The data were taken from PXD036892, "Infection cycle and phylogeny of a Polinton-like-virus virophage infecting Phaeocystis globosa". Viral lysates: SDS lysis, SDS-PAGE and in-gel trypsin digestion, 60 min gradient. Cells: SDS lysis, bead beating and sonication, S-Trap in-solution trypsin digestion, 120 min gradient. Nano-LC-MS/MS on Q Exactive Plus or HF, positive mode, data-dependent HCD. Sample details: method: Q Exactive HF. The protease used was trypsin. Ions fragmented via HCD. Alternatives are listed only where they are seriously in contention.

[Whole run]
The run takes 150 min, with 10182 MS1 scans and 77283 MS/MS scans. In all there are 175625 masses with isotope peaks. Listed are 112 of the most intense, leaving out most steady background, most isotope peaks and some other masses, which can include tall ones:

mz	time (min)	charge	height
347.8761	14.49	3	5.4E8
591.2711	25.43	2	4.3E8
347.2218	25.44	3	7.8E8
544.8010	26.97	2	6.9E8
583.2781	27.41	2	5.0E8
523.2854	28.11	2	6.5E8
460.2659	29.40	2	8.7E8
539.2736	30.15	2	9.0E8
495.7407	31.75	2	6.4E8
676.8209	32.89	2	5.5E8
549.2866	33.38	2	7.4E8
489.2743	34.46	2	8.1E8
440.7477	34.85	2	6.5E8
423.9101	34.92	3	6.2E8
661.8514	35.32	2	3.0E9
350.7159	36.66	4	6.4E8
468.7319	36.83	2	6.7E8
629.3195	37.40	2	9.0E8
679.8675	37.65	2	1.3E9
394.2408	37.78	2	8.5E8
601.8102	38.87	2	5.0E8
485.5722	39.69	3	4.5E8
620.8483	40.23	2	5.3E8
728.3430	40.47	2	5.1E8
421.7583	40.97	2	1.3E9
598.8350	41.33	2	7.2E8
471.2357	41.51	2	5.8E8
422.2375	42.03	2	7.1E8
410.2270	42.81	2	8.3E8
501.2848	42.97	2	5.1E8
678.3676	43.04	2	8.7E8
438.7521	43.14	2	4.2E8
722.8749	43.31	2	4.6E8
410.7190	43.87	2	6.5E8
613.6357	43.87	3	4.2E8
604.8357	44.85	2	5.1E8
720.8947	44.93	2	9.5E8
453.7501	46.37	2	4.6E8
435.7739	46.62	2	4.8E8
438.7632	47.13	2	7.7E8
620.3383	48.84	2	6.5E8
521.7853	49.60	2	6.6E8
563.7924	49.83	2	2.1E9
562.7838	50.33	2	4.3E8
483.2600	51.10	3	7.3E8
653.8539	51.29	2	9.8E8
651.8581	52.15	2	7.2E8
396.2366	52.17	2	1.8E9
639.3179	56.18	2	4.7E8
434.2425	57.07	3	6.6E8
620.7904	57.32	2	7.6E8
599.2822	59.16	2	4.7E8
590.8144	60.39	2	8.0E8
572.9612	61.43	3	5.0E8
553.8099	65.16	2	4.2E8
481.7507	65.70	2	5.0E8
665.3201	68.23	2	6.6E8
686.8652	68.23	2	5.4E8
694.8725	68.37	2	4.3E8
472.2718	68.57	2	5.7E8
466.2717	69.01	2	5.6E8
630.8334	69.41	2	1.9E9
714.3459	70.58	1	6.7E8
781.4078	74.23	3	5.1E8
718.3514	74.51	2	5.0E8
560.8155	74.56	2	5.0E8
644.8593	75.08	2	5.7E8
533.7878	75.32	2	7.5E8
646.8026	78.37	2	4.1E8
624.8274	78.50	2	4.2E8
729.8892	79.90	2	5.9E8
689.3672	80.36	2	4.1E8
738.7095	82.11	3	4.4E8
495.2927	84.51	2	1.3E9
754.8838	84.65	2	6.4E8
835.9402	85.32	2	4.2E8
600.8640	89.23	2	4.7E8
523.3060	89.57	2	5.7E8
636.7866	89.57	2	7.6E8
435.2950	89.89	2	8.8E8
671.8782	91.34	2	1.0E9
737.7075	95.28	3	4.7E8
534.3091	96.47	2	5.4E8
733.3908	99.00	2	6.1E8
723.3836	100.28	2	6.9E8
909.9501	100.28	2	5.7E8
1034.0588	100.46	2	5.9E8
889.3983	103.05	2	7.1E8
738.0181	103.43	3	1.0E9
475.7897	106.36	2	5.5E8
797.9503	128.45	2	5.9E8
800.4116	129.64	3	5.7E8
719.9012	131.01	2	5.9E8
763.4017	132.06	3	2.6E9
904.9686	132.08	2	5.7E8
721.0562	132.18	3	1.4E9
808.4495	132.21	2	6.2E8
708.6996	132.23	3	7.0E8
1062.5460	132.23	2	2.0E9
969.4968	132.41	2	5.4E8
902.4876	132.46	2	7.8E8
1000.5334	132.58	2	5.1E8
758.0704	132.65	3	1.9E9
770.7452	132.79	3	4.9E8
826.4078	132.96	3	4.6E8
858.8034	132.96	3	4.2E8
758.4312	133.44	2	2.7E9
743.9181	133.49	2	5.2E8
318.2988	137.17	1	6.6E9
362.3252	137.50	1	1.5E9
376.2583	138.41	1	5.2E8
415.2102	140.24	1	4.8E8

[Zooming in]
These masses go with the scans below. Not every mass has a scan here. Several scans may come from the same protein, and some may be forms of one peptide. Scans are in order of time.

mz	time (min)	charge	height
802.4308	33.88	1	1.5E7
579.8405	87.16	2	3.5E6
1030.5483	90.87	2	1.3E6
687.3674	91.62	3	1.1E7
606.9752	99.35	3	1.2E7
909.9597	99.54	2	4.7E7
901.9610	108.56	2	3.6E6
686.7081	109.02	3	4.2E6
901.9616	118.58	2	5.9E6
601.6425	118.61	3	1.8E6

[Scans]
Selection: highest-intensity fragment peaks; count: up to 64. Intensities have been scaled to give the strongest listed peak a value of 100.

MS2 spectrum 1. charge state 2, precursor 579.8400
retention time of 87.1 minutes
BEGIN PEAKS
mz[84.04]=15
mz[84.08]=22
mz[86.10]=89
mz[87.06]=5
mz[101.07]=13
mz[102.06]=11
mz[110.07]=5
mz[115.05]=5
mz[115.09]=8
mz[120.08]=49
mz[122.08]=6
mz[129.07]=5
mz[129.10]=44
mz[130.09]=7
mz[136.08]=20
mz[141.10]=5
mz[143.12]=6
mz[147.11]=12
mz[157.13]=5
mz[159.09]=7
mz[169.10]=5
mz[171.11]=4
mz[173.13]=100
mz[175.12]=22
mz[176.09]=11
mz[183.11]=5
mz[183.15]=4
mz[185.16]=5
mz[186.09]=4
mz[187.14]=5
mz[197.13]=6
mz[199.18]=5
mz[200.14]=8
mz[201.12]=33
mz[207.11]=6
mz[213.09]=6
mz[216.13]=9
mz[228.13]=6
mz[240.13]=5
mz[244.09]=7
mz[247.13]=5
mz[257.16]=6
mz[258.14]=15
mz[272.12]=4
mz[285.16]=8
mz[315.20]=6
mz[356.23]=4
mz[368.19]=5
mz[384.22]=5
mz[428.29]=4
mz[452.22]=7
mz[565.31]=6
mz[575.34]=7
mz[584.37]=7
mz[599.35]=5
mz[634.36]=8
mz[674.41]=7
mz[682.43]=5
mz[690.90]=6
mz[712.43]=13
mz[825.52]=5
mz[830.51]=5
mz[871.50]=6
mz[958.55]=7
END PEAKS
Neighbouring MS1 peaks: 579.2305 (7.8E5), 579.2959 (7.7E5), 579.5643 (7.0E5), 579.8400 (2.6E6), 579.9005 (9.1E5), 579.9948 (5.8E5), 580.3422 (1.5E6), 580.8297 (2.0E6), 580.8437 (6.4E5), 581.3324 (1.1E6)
Assignment: TVGAGVVSKILD
Confidence: confident
Other possibilities: n/a
Source protein: Elongation factor Tu, chloroplastic (tufA, R9ZS77, Phaeocystis globosa)
Peaks accounted for: y2 247.13, y5 575.34, y6 674.41, y8 830.51, y10 958.55, b2 201.12, b3 258.14, b2-H2O 183.11, b3-H2O 240.13, b5-H2O 368.19, a2 173.13, internal GAG 186.09, internal VGA 228.13, internal VGAG 285.16, internal VSK 315.20, internal VSKI 428.29, imm. K-NH3 84.08, imm. L/I 86.10

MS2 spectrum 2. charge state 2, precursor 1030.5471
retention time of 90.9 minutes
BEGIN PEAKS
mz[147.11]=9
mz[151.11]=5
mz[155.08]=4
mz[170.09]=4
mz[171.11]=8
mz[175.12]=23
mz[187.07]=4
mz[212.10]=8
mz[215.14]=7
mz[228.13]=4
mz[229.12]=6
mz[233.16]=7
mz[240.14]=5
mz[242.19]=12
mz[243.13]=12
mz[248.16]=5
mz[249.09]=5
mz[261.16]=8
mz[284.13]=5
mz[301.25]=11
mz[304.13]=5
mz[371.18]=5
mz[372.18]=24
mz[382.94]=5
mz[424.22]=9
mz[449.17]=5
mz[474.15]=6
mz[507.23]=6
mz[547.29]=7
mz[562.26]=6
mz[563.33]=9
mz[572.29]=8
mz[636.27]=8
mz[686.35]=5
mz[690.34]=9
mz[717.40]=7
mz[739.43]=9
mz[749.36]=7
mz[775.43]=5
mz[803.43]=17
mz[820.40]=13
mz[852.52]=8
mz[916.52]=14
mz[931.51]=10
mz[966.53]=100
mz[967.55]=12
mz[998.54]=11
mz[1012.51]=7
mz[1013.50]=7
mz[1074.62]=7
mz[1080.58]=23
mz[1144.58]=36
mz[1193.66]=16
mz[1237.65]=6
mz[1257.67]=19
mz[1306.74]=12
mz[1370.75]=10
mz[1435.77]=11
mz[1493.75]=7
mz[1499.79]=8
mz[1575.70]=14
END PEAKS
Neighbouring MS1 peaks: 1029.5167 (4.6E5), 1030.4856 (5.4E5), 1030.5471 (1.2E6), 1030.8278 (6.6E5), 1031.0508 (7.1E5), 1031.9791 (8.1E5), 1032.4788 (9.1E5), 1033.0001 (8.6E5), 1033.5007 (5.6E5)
Assignment: IKM(ox)TAELINPIAIEQGM(ox)R
Confidence: confident
Other possibilities: n/a
Source protein: Elongation factor Tu, chloroplastic (tufA, R9ZS77, Phaeocystis globosa)
Peaks accounted for: y1 175.12, y4 507.23, y5 636.27, y6 749.36, y7 820.40, y10 1144.58, y11 1257.67, y12 1370.75, y13 1499.79, b2 242.19, b6 690.34, b7 803.43, b8 916.52, y9-H2O 1012.51, y9-NH3 1013.50, y10-CH4SO 1080.58, y11-CH4SO 1193.66, y12-CH4SO 1306.74, b7-CH4SO 739.43, b8-CH4SO 852.52, precursor-CH4SO^2 998.54

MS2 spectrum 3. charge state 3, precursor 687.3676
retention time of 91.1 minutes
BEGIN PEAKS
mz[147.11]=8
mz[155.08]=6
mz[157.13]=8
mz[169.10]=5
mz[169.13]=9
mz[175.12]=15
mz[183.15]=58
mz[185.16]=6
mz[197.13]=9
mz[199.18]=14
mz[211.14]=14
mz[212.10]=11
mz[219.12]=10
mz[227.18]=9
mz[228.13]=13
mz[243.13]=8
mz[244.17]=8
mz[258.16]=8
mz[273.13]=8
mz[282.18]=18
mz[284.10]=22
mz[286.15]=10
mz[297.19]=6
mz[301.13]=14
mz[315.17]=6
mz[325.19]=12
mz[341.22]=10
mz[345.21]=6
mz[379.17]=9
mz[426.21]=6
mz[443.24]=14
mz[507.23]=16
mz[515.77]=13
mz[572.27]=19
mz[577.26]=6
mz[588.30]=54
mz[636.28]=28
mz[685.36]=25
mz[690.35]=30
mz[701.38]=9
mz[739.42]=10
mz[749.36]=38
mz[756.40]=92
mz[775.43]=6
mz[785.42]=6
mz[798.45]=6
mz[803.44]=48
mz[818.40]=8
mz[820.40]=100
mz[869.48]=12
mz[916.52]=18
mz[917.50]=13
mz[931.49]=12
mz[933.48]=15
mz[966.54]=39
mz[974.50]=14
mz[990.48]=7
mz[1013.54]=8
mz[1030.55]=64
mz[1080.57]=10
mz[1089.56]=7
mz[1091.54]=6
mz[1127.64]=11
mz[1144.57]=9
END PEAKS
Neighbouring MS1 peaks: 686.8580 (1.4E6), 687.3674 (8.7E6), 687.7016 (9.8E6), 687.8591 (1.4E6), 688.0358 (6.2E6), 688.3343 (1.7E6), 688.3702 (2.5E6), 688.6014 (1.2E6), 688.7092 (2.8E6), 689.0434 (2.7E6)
Same neutral mass as scan 2, in a different charge state and at about the same time. The peaks in common include scan 2's b7, b8, y1, y4, y5, y6, y7 and y10.
Assignment: IKM(ox)TAELINPIAIEQGM(ox)R
Confidence: confident
Other possibilities: n/a
Source protein: Elongation factor Tu, chloroplastic (tufA, R9ZS77, Phaeocystis globosa)
Peaks accounted for: y1 175.12, y3 379.17, y4 507.23, y5 636.28, y6 749.36, y7 820.40, y8 933.48, y10 1144.57, b6 690.35, b7 803.44, b8 916.52, b9 1030.55, b9^2 515.77, y3-CH4SO 315.17, y4-CH4SO 443.24, y6-CH4SO 685.36, y7-CH4SO 756.40, y8-CH4SO 869.48, b7-H2O 785.42, b9-NH3 1013.54, internal PIA 282.18, internal INP 325.19, internal LIN 341.22

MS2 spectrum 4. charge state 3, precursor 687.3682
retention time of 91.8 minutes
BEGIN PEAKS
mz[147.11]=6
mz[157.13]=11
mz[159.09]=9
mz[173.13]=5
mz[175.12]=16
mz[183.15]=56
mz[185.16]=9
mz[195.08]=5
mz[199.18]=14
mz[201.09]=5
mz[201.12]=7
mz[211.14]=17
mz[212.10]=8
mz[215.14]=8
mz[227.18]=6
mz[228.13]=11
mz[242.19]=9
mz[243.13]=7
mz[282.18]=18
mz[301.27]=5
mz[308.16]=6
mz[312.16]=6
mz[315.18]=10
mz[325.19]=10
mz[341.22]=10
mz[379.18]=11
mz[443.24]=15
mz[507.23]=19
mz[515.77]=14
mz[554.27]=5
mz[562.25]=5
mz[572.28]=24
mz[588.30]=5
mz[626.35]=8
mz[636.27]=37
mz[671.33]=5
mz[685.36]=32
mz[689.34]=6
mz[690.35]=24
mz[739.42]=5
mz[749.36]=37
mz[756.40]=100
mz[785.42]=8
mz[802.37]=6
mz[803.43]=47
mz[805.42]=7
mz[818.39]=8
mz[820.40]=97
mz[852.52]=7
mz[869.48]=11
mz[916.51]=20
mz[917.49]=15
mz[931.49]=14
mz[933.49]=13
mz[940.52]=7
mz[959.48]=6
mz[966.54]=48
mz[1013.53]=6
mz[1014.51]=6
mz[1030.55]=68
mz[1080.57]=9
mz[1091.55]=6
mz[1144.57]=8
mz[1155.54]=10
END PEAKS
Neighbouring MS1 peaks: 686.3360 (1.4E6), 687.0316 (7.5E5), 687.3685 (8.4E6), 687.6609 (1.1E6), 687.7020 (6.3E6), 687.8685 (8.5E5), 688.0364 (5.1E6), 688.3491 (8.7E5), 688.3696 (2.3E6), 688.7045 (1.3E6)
Same precursor as scan 3. Recurring here: that scan's y1, y3, y4, y5, y6, y7, y8 and y10.
Assignment: IKM(ox)TAELINPIAIEQGM(ox)R
Confidence: confident
Other possibilities: n/a
Source protein: Elongation factor Tu, chloroplastic (tufA, R9ZS77, Phaeocystis globosa)
Peaks accounted for: y1 175.12, y3 379.18, y4 507.23, y5 636.27, y6 749.36, y7 820.40, y8 933.49, y9^2 515.77, y10 1144.57, b2 242.19, b6 690.35, b7 803.43, b8 916.51, b9 1030.55, y3-CH4SO 315.18, y4-CH4SO 443.24, y5-CH4SO 572.28, y6-CH4SO 685.36, y7-CH4SO 756.40, y8-CH4SO 869.48, y9-CH4SO 966.54, y10-CH4SO 1080.57, b6-CH4SO 626.35, b7-H2O 785.42, b9-NH3 1013.53, internal PI-CO 183.15, internal LI-CO 199.18, internal AE 201.09, internal PI 211.14, internal NP 212.10, internal EL-CO 215.14, internal LI 227.18, internal IN 228.13, internal EL 243.13, internal PIA 282.18, internal INP 325.19, internal LIN 341.22

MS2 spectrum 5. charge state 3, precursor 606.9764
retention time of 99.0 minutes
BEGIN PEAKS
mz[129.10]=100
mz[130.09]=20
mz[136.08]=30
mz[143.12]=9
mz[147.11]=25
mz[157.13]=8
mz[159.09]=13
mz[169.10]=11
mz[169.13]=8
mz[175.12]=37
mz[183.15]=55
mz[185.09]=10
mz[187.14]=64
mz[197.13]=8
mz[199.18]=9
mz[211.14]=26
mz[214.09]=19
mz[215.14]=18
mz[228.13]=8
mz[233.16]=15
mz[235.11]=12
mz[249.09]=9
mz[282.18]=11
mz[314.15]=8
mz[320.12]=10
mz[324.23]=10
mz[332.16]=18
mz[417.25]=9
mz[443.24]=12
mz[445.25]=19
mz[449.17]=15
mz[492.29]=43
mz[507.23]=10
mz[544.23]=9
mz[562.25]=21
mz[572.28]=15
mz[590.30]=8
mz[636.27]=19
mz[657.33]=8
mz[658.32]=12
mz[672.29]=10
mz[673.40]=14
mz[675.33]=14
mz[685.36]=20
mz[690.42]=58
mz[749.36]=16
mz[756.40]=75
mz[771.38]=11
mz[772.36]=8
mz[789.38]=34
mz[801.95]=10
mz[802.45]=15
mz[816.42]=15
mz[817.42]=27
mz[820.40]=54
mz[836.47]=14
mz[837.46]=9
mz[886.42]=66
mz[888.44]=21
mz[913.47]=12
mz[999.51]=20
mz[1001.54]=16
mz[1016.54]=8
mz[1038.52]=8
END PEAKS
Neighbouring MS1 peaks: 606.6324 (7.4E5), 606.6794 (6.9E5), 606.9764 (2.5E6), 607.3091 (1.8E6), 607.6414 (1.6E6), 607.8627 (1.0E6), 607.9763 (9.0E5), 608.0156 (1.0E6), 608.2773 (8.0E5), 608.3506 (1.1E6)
Relative to scan 2, the neutral mass is about 241.17 Da lighter. The peaks in common include scan 2's y1, y4, y5, y6 and y7. Shifted by that mass: that scan's b6 to 449.17 (b4 here), b7 to 562.25 (b5 here), b8 to 675.33 (b6 here).
Assignment: M(ox)TAELINPIAIEQGM(ox)R
Confidence: confident
Other possibilities: n/a
Source protein: Elongation factor Tu, chloroplastic (tufA, R9ZS77, Phaeocystis globosa)
Peaks accounted for: y1 175.12, y4 507.23, y5 636.27, y6 749.36, y7 820.40, b2 249.09, b3 320.12, b4 449.17, b5 562.25, b6 675.33, b7 789.38, b8 886.42, b9 999.51, y4-CH4SO 443.24, y5-CH4SO 572.28, y6-CH4SO 685.36, y7-CH4SO 756.40, b2-CH4SO 185.09, b6-H2O 657.33, b7-NH3 772.36, internal PIA 282.18

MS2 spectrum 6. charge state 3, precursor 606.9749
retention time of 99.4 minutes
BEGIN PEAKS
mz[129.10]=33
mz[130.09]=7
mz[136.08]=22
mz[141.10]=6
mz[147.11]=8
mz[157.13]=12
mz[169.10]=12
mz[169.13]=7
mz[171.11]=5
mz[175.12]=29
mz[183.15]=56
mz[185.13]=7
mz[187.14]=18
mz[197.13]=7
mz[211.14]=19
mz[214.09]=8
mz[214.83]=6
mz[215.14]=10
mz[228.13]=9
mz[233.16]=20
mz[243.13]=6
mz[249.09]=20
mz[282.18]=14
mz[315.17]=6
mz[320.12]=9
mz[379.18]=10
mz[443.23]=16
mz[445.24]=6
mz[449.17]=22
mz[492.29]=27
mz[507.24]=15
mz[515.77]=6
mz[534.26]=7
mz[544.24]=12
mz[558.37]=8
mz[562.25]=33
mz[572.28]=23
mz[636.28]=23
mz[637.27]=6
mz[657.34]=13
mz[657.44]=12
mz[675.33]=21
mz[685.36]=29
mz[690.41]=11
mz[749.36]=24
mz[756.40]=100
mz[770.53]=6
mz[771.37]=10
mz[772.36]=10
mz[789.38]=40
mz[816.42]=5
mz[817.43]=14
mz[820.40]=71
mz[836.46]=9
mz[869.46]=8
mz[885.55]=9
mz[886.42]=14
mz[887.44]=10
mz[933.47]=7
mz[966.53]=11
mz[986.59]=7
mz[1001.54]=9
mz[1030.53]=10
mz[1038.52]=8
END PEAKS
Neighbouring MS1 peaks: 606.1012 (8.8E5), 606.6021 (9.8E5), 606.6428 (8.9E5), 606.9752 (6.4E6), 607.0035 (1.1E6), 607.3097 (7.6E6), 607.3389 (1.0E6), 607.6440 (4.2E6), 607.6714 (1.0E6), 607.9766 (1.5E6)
Same precursor as scan 5 and at about the same time. Recurring here: scan 5's b6, b7, b8, y1, y4, y5, y6 and y7.
Assignment: M(ox)TAELINPIAIEQGM(ox)R
Confidence: confident
Other possibilities: n/a
Source protein: Elongation factor Tu, chloroplastic (tufA, R9ZS77, Phaeocystis globosa)
Peaks accounted for: y1 175.12, y3 379.18, y4 507.24, y5 636.28, y6 749.36, y7 820.40, y8 933.47, y9 1030.53, y9^2 515.77, b2 249.09, b3 320.12, b4 449.17, b5 562.25, b6 675.33, b7 789.38, b8 886.42, y4-CH4SO 443.23, y5-CH4SO 572.28, y6-CH4SO 685.36, y7-CH4SO 756.40, b5-H2O 544.24, b7-H2O 771.37, b7-NH3 772.36, a5 534.26, internal PIA 282.18

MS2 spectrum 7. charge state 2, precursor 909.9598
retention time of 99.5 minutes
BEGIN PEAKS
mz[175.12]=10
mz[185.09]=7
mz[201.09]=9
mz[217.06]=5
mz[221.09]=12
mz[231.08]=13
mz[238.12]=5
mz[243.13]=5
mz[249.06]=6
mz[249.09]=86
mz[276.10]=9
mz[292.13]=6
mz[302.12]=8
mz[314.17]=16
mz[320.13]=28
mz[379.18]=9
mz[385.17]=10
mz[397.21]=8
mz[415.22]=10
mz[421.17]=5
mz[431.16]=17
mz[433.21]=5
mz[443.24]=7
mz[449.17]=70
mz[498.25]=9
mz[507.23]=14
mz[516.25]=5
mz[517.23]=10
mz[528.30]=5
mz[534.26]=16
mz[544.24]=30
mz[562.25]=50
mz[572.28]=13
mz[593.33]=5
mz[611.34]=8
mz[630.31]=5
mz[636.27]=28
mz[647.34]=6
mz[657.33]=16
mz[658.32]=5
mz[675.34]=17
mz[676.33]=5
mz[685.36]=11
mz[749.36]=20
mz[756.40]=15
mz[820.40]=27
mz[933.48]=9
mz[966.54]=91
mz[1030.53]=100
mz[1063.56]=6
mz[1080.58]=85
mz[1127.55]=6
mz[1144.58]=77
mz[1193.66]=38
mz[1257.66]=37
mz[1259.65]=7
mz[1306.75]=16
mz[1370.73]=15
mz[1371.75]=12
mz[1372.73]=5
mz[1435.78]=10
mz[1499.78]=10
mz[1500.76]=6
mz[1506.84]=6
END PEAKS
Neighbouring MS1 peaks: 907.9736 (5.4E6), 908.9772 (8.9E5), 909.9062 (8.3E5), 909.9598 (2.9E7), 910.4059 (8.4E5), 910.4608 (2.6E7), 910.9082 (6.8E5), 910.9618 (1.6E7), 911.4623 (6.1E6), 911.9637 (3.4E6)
Same neutral mass as scan 6, at another charge and at about the same time. The peaks in common include scan 6's y1, y3, y4, y5, y6, y7, y8 and y9.
Assignment: M(ox)TAELINPIAIEQGM(ox)R
Confidence: confident
Other possibilities: n/a
Source protein: Elongation factor Tu, chloroplastic (tufA, R9ZS77, Phaeocystis globosa)
Peaks accounted for: y1 175.12, y3 379.18, y4 507.23, y5 636.27, y6 749.36, y7 820.40, y8 933.48, y9 1030.53, y10 1144.58, y11 1257.66, y13 1499.78, b2 249.09, b3 320.13, b4 449.17, b5 562.25, b6 675.34, y4-CH4SO 443.24, y5-CH4SO 572.28, y6-CH4SO 685.36, y9-CH4SO 966.54, y10-CH4SO 1080.58, y10-NH3 1127.55, y11-CH4SO 1193.66, y12-CH4SO 1306.75, b2-CH4SO 185.09, b2-H2O 231.08, b3-H2O 302.12, b4-CH4SO 385.17, b4-H2O 431.16, b5-CH4SO 498.25, b5-H2O 544.24, b6-CH4SO 611.34, b6-H2O 657.33, a2 221.09, a3 292.13, a4 421.17, a5 534.26, a6 647.34, internal AE 201.09, internal EL 243.13, internal AEL 314.17, internal TAEL 415.22

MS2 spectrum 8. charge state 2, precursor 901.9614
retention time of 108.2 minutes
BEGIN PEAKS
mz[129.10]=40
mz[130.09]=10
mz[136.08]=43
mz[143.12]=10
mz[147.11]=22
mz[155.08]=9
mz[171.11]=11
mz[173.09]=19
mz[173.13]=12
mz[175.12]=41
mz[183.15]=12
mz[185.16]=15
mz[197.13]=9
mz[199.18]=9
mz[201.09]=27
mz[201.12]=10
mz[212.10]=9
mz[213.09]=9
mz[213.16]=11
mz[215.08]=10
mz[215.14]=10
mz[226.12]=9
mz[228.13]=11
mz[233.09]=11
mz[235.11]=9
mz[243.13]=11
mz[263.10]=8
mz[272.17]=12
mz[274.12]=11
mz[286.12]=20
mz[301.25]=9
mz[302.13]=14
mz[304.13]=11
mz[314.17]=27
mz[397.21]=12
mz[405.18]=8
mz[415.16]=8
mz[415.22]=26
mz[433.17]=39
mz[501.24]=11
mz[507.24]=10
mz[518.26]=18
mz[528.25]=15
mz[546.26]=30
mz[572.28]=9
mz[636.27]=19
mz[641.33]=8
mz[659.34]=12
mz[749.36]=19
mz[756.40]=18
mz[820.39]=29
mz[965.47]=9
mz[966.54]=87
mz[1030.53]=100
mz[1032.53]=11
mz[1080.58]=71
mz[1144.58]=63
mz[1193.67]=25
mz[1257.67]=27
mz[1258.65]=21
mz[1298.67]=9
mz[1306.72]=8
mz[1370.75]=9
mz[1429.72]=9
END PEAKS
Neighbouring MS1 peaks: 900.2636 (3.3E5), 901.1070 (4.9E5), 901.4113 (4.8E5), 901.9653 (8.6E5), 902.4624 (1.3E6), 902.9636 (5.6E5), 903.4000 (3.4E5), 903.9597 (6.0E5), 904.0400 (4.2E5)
Compared with scan 6, the neutral mass is about 15.99 Da lighter. Shared peaks include that scan's y1, y4, y5, y6, y7 and y9. Shifted by that mass: that scan's b2 to 233.09, b3 to 304.13, b4 to 433.17, b5 to 546.26, b6 to 659.34.
Assignment: MTAELINPIAIEQGM(ox)R
Confidence: confident
Other possibilities: n/a
Source protein: Elongation factor Tu, chloroplastic (tufA, R9ZS77, Phaeocystis globosa)
Peaks accounted for: y1 175.12, y4 507.24, y5 636.27, y6 749.36, y7 820.39, y9 1030.53, y10 1144.58, y11 1257.67, y12 1370.75, b2 233.09, b3 304.13, b4 433.17, b5 546.26, b6 659.34, y5-CH4SO 572.28, y7-CH4SO 756.40, y9-CH4SO 966.54, y10-CH4SO 1080.58, y11-CH4SO 1193.67, b2-H2O 215.08, b3-H2O 286.12, b4-H2O 415.16, b5-H2O 528.25, b6-H2O 641.33, a4 405.18, a5 518.26, internal TAE 302.13, internal AEL 314.17, internal TAEL 415.22

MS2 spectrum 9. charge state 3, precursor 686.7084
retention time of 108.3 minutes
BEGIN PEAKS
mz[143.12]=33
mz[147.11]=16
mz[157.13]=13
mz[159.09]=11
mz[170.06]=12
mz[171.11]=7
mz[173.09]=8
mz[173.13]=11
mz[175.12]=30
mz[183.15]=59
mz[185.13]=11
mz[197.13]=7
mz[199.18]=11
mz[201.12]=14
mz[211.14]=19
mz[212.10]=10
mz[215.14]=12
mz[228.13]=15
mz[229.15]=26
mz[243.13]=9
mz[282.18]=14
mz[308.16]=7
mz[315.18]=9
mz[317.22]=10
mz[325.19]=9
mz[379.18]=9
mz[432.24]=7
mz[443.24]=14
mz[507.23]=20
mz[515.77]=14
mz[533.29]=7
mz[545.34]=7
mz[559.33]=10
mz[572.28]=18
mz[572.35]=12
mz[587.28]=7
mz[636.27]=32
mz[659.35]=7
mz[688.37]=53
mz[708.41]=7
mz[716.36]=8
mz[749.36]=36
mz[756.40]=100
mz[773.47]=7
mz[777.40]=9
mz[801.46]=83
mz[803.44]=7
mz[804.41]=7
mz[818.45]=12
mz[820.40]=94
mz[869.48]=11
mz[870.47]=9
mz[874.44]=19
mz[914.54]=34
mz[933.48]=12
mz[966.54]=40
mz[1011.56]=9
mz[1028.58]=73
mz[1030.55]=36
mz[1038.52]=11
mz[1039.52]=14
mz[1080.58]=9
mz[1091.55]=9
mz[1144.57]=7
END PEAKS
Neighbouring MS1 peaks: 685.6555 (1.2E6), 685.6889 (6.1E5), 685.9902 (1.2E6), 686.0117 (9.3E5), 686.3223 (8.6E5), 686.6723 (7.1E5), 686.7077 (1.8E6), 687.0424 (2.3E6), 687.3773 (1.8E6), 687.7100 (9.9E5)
Against scan 2, the neutral mass is about 1.98 Da lighter. Shared peaks include that scan's y1, y4, y5, y6, y7 and y10. Moved by the same mass: that scan's b6 to 688.37, b7 to 801.46, b8 to 914.54.
Assignment: IK(me)MTAELINPIAIEQGM(ox)R
Confidence: likely
Other possibilities: IKMTAE(me)LINPIAIEQGM(ox)R (unlikely)
The peaks do not settle the modification site.
Source protein: Elongation factor Tu, chloroplastic (tufA, R9ZS77, Phaeocystis globosa)
Fragments explained for the first candidate: y1 175.12, y3 379.18, y4 507.23, y5 636.27, y6 749.36, y7 820.40, y8 933.48, y9 1030.55, y9^2 515.77, y10 1144.57, b5 559.33, b6 688.37, b7 801.46, b8 914.54, b9 1028.58, y3-CH4SO 315.18, y4-CH4SO 443.24, y5-CH4SO 572.28, y7-CH4SO 756.40, y8-CH4SO 869.48, y9-CH4SO 966.54, y10-CH4SO 1080.58, y14-NH3^2 777.40, b9-NH3 1011.56, internal IA-CO 157.13, internal TA 173.09, internal PI-CO 183.15, internal IA 185.13, internal PI 211.14, internal NP 212.10, internal EL-CO 215.14, internal IN 228.13, internal EL 243.13, internal PIA 282.18, internal INP 325.19

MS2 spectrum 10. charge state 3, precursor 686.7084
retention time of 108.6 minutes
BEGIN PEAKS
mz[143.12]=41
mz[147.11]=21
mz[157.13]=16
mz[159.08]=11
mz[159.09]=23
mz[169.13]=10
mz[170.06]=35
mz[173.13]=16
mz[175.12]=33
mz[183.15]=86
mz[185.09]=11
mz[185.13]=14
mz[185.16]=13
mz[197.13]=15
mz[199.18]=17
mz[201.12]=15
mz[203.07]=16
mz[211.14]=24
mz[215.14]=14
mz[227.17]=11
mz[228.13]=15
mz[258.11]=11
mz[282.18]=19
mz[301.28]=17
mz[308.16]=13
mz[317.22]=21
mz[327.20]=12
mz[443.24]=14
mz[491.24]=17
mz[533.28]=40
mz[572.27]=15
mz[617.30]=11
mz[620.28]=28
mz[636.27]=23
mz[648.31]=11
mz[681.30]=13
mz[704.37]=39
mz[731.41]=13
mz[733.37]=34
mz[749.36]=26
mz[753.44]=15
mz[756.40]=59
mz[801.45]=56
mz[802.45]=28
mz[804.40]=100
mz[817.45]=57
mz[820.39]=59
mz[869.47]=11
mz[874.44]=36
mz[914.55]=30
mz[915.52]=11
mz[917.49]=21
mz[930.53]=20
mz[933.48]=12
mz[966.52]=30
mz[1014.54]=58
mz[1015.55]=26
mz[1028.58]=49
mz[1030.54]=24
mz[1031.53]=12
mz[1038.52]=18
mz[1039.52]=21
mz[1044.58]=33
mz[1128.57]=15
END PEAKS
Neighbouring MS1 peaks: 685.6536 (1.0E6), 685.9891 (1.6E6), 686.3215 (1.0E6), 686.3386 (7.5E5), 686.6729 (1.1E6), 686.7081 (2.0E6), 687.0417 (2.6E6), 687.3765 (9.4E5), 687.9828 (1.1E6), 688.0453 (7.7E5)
Assignment: IKM(ox)TAE(me)LINPIAIEQGMR
Confidence: possible
Other possibilities: IK(me)M(ox)TAELINPIAIEQGMR (possible)
The peaks do not settle the modification site.
Source protein: Elongation factor Tu, chloroplastic (tufA, R9ZS77, Phaeocystis globosa)
Fragments explained for the first candidate: y1 175.12, y4 491.24, y5 620.28, y6 733.37, y7 804.40, y8 917.49, y9 1014.54, y10 1128.57, b6 704.37, b7 817.45, b8 930.53, b9 1044.58, internal PIA 282.18

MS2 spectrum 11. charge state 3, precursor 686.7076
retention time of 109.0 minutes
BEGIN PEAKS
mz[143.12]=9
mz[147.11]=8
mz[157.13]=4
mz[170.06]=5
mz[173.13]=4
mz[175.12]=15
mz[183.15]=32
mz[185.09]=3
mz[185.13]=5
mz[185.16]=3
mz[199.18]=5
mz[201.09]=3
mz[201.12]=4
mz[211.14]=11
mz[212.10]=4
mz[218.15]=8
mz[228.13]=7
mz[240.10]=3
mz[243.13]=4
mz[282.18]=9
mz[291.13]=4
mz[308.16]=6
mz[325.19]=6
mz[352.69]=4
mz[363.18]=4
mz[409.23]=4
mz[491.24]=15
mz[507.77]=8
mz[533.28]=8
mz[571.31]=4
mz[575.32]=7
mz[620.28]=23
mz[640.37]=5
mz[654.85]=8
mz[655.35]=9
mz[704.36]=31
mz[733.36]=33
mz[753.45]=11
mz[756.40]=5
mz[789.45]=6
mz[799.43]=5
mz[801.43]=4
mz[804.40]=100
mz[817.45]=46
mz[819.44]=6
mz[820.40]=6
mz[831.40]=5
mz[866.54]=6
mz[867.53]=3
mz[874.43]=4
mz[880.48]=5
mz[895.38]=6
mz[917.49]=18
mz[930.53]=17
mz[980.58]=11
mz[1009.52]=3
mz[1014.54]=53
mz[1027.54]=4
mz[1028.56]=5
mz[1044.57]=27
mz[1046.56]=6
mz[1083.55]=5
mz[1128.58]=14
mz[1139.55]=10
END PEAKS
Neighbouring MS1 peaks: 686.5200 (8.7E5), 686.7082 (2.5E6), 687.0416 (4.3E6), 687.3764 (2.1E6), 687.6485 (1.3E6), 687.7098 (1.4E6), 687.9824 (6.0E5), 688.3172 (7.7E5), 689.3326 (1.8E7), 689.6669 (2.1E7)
Assignment: IK(me)M(ox)TAELINPIAIEQGMR
Confidence: likely
Other possibilities: IKM(ox)TAE(me)LINPIAIEQGMR (unlikely)
The peaks do not settle the modification site.
Source protein: Elongation factor Tu, chloroplastic (tufA, R9ZS77, Phaeocystis globosa)
Fragments explained for the first candidate: y1 175.12, y3 363.18, y4 491.24, y5 620.28, y6 733.36, y7 804.40, y8 917.49, y9 1014.54, y9^2 507.77, y10 1128.58, b5 575.32, b6 704.36, b6^2 352.69, b7 817.45, b7^2 409.23, b8 930.53, b9 1044.57, b10^2 571.31, y15-H2O^2 819.44, b6-CH4SO 640.37, b7-CH4SO 753.45, b7-H2O 799.43, b8-CH4SO 866.54, b9-CH4SO 980.58, b9-NH3 1027.54, a7 789.45, internal IA-CO 157.13, internal PI-CO 183.15, internal IA 185.13, internal AE 201.09, internal PI 211.14, internal NP 212.10, internal IN 228.13, internal EL 243.13, internal PIA 282.18, internal INP 325.19

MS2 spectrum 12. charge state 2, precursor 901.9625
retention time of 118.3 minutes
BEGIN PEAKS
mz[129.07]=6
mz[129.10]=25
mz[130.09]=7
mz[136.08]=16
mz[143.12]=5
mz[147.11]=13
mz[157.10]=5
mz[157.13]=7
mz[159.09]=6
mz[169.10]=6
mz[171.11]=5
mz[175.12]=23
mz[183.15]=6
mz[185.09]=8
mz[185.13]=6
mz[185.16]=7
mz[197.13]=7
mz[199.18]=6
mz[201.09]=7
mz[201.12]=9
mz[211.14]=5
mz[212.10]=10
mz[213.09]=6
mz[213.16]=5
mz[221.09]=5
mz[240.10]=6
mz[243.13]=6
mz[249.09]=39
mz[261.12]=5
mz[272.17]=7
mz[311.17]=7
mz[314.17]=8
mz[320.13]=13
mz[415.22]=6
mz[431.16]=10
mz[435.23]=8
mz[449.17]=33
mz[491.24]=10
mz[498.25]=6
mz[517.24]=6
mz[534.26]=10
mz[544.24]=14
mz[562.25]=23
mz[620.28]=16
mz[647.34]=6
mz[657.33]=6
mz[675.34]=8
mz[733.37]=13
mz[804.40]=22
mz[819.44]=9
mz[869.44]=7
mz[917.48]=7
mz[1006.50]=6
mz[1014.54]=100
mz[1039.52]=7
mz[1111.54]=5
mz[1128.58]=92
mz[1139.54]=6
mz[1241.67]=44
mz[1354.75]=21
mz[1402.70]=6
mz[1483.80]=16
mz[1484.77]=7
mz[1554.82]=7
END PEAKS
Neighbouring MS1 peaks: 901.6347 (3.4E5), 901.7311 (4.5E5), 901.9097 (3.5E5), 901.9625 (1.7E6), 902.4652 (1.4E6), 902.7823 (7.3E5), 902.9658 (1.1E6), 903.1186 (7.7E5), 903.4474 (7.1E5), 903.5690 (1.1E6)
Against scan 6, the neutral mass is about 15.99 Da lighter. The peaks in common include scan 6's b2, b3, b4, b5, b6 and y1. Moved by the same mass: that scan's y4 to 491.24, y5 to 620.28, y6 to 733.37, y7 to 804.40, y8 to 917.48.
Assignment: M(ox)TAELINPIAIEQGMR
Confidence: confident
Other possibilities: n/a
Source protein: Elongation factor Tu, chloroplastic (tufA, R9ZS77, Phaeocystis globosa)
Peaks accounted for: y1 175.12, y4 491.24, y5 620.28, y6 733.37, y7 804.40, y8 917.48, y9 1014.54, y10 1128.58, y11 1241.67, y12 1354.75, y13 1483.80, y14 1554.82, b2 249.09, b3 320.13, b4 449.17, b5 562.25, b6 675.34, y15-H2O^2 819.44, b2-CH4SO 185.09, b4-H2O 431.16, b5-CH4SO 498.25, b5-H2O 544.24, b6-H2O 657.33, a2 221.09, a5 534.26, a6 647.34, internal IA-CO 157.13, internal PI-CO 183.15, internal IA 185.13, internal AE 201.09, internal PI 211.14, internal NP 212.10, internal EL 243.13, internal AEL 314.17, internal TAEL 415.22

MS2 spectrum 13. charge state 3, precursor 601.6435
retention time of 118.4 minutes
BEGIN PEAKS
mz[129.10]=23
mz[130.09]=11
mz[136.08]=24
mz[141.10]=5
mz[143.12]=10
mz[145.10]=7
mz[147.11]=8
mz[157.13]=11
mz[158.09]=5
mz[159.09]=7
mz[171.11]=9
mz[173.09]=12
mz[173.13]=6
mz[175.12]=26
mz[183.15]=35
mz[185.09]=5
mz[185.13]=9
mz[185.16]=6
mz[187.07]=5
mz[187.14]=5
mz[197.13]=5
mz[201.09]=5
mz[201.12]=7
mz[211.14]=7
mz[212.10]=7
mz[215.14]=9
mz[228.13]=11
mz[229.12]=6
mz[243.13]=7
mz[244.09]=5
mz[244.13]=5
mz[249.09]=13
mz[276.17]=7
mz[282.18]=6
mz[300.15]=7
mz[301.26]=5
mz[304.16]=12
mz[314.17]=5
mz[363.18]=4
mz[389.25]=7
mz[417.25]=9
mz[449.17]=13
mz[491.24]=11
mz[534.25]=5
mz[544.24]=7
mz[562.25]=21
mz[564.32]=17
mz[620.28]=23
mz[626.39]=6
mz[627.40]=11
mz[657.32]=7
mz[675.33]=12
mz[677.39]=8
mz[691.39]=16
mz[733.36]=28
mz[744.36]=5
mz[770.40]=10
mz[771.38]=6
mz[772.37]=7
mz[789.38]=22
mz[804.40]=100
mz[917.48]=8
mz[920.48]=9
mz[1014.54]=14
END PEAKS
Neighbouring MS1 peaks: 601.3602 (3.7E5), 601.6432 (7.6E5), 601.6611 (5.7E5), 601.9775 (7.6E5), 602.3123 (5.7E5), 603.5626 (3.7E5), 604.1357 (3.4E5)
The same neutral mass as scan 12, in a different charge state and at about the same time. The peaks in common include scan 12's b6, y1, y4, y5, y6, y7, y8 and y9.
Assignment: M(ox)TAELINPIAIEQGMR
Confidence: confident
Other possibilities: n/a
Source protein: Elongation factor Tu, chloroplastic (tufA, R9ZS77, Phaeocystis globosa)
Peaks accounted for: y1 175.12, y3 363.18, y4 491.24, y5 620.28, y6 733.36, y7 804.40, y8 917.48, y9 1014.54, b2 249.09, b4 449.17, b5 562.25, b6 675.33, b7 789.38, y1-NH3 158.09, b2-CH4SO 185.09, b5-H2O 544.24, b6-H2O 657.32, b7-H2O 771.38, a5 534.25, internal TA-CO 145.10, internal IA-CO 157.13, internal TA 173.09, internal PI-CO 183.15, internal IA 185.13, internal AE 201.09, internal PI 211.14, internal NP 212.10, internal EL-CO 215.14, internal IN 228.13, internal EL 243.13, internal PIA 282.18, internal AEL 314.17

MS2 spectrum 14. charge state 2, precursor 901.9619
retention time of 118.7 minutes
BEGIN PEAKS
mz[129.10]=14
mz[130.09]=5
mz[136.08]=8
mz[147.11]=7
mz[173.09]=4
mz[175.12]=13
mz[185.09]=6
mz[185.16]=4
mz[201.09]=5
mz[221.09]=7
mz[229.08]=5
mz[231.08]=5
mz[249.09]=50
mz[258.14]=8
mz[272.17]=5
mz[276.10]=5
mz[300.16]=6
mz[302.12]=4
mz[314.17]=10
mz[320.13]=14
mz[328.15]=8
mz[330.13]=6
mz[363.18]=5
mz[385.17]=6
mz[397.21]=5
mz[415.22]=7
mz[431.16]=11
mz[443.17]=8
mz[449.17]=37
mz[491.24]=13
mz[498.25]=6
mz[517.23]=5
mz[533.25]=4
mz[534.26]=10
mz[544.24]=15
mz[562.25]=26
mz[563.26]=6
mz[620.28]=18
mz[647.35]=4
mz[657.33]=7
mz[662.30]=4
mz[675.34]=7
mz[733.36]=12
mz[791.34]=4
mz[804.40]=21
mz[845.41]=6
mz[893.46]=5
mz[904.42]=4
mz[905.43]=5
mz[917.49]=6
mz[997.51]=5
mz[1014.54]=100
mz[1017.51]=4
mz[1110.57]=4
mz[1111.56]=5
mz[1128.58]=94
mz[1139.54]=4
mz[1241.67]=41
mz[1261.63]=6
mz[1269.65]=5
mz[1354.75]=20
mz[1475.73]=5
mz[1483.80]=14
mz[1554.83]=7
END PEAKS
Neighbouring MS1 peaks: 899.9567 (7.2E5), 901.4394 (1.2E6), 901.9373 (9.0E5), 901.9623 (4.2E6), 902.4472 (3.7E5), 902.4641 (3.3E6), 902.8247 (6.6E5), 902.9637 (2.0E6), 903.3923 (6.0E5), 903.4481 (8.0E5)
The same neutral mass as scan 13, at another charge and at about the same time. Recurring here: scan 13's y1, y3, y4, y5, y6, y7, y8 and y9.
Assignment: M(ox)TAELINPIAIEQGMR
Confidence: confident
Other possibilities: n/a
Source protein: Elongation factor Tu, chloroplastic (tufA, R9ZS77, Phaeocystis globosa)
Peaks accounted for: y1 175.12, y3 363.18, y4 491.24, y5 620.28, y6 733.36, y7 804.40, y8 917.49, y9 1014.54, y10 1128.58, y11 1241.67, y12 1354.75, y13 1483.80, y14 1554.83, b2 249.09, b3 320.13, b4 449.17, b5 562.25, b6 675.34, y9-NH3 997.51, y10-H2O 1110.57, y10-NH3 1111.56, b2-CH4SO 185.09, b2-H2O 231.08, b3-H2O 302.12, b4-CH4SO 385.17, b4-H2O 431.16, b5-CH4SO 498.25, b5-H2O 544.24, b6-H2O 657.33, a2 221.09, a5 534.26, a6 647.35, internal TA 173.09, internal AE 201.09, internal AEL 314.17, internal TAEL 415.22

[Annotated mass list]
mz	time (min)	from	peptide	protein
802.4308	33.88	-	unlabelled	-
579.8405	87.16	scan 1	TVGAGVVSKILD	tufA
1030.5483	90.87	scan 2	IKM(ox)TAELINPIAIEQGM(ox)R	tufA
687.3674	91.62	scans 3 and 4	IKM(ox)TAELINPIAIEQGM(ox)R	tufA
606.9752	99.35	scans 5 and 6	M(ox)TAELINPIAIEQGM(ox)R	tufA
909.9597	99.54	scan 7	M(ox)TAELINPIAIEQGM(ox)R	tufA
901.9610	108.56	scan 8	MTAELINPIAIEQGM(ox)R	tufA
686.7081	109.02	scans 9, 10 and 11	IK(me)M(ox)TAELINPIAIEQGMR (site uncertain)	tufA
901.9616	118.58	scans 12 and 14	M(ox)TAELINPIAIEQGMR	tufA
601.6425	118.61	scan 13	M(ox)TAELINPIAIEQGMR	tufA

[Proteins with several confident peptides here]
- Scans 1, 2, 3, 4, 5, 6, 7, 8, 9, 10, 11, 12, 13 and 14: 3 peptides of Elongation factor Tu, chloroplastic (tufA, R9ZS77, Phaeocystis globosa). These scans cover residues 371-388 and 397-408 of its 408 residues.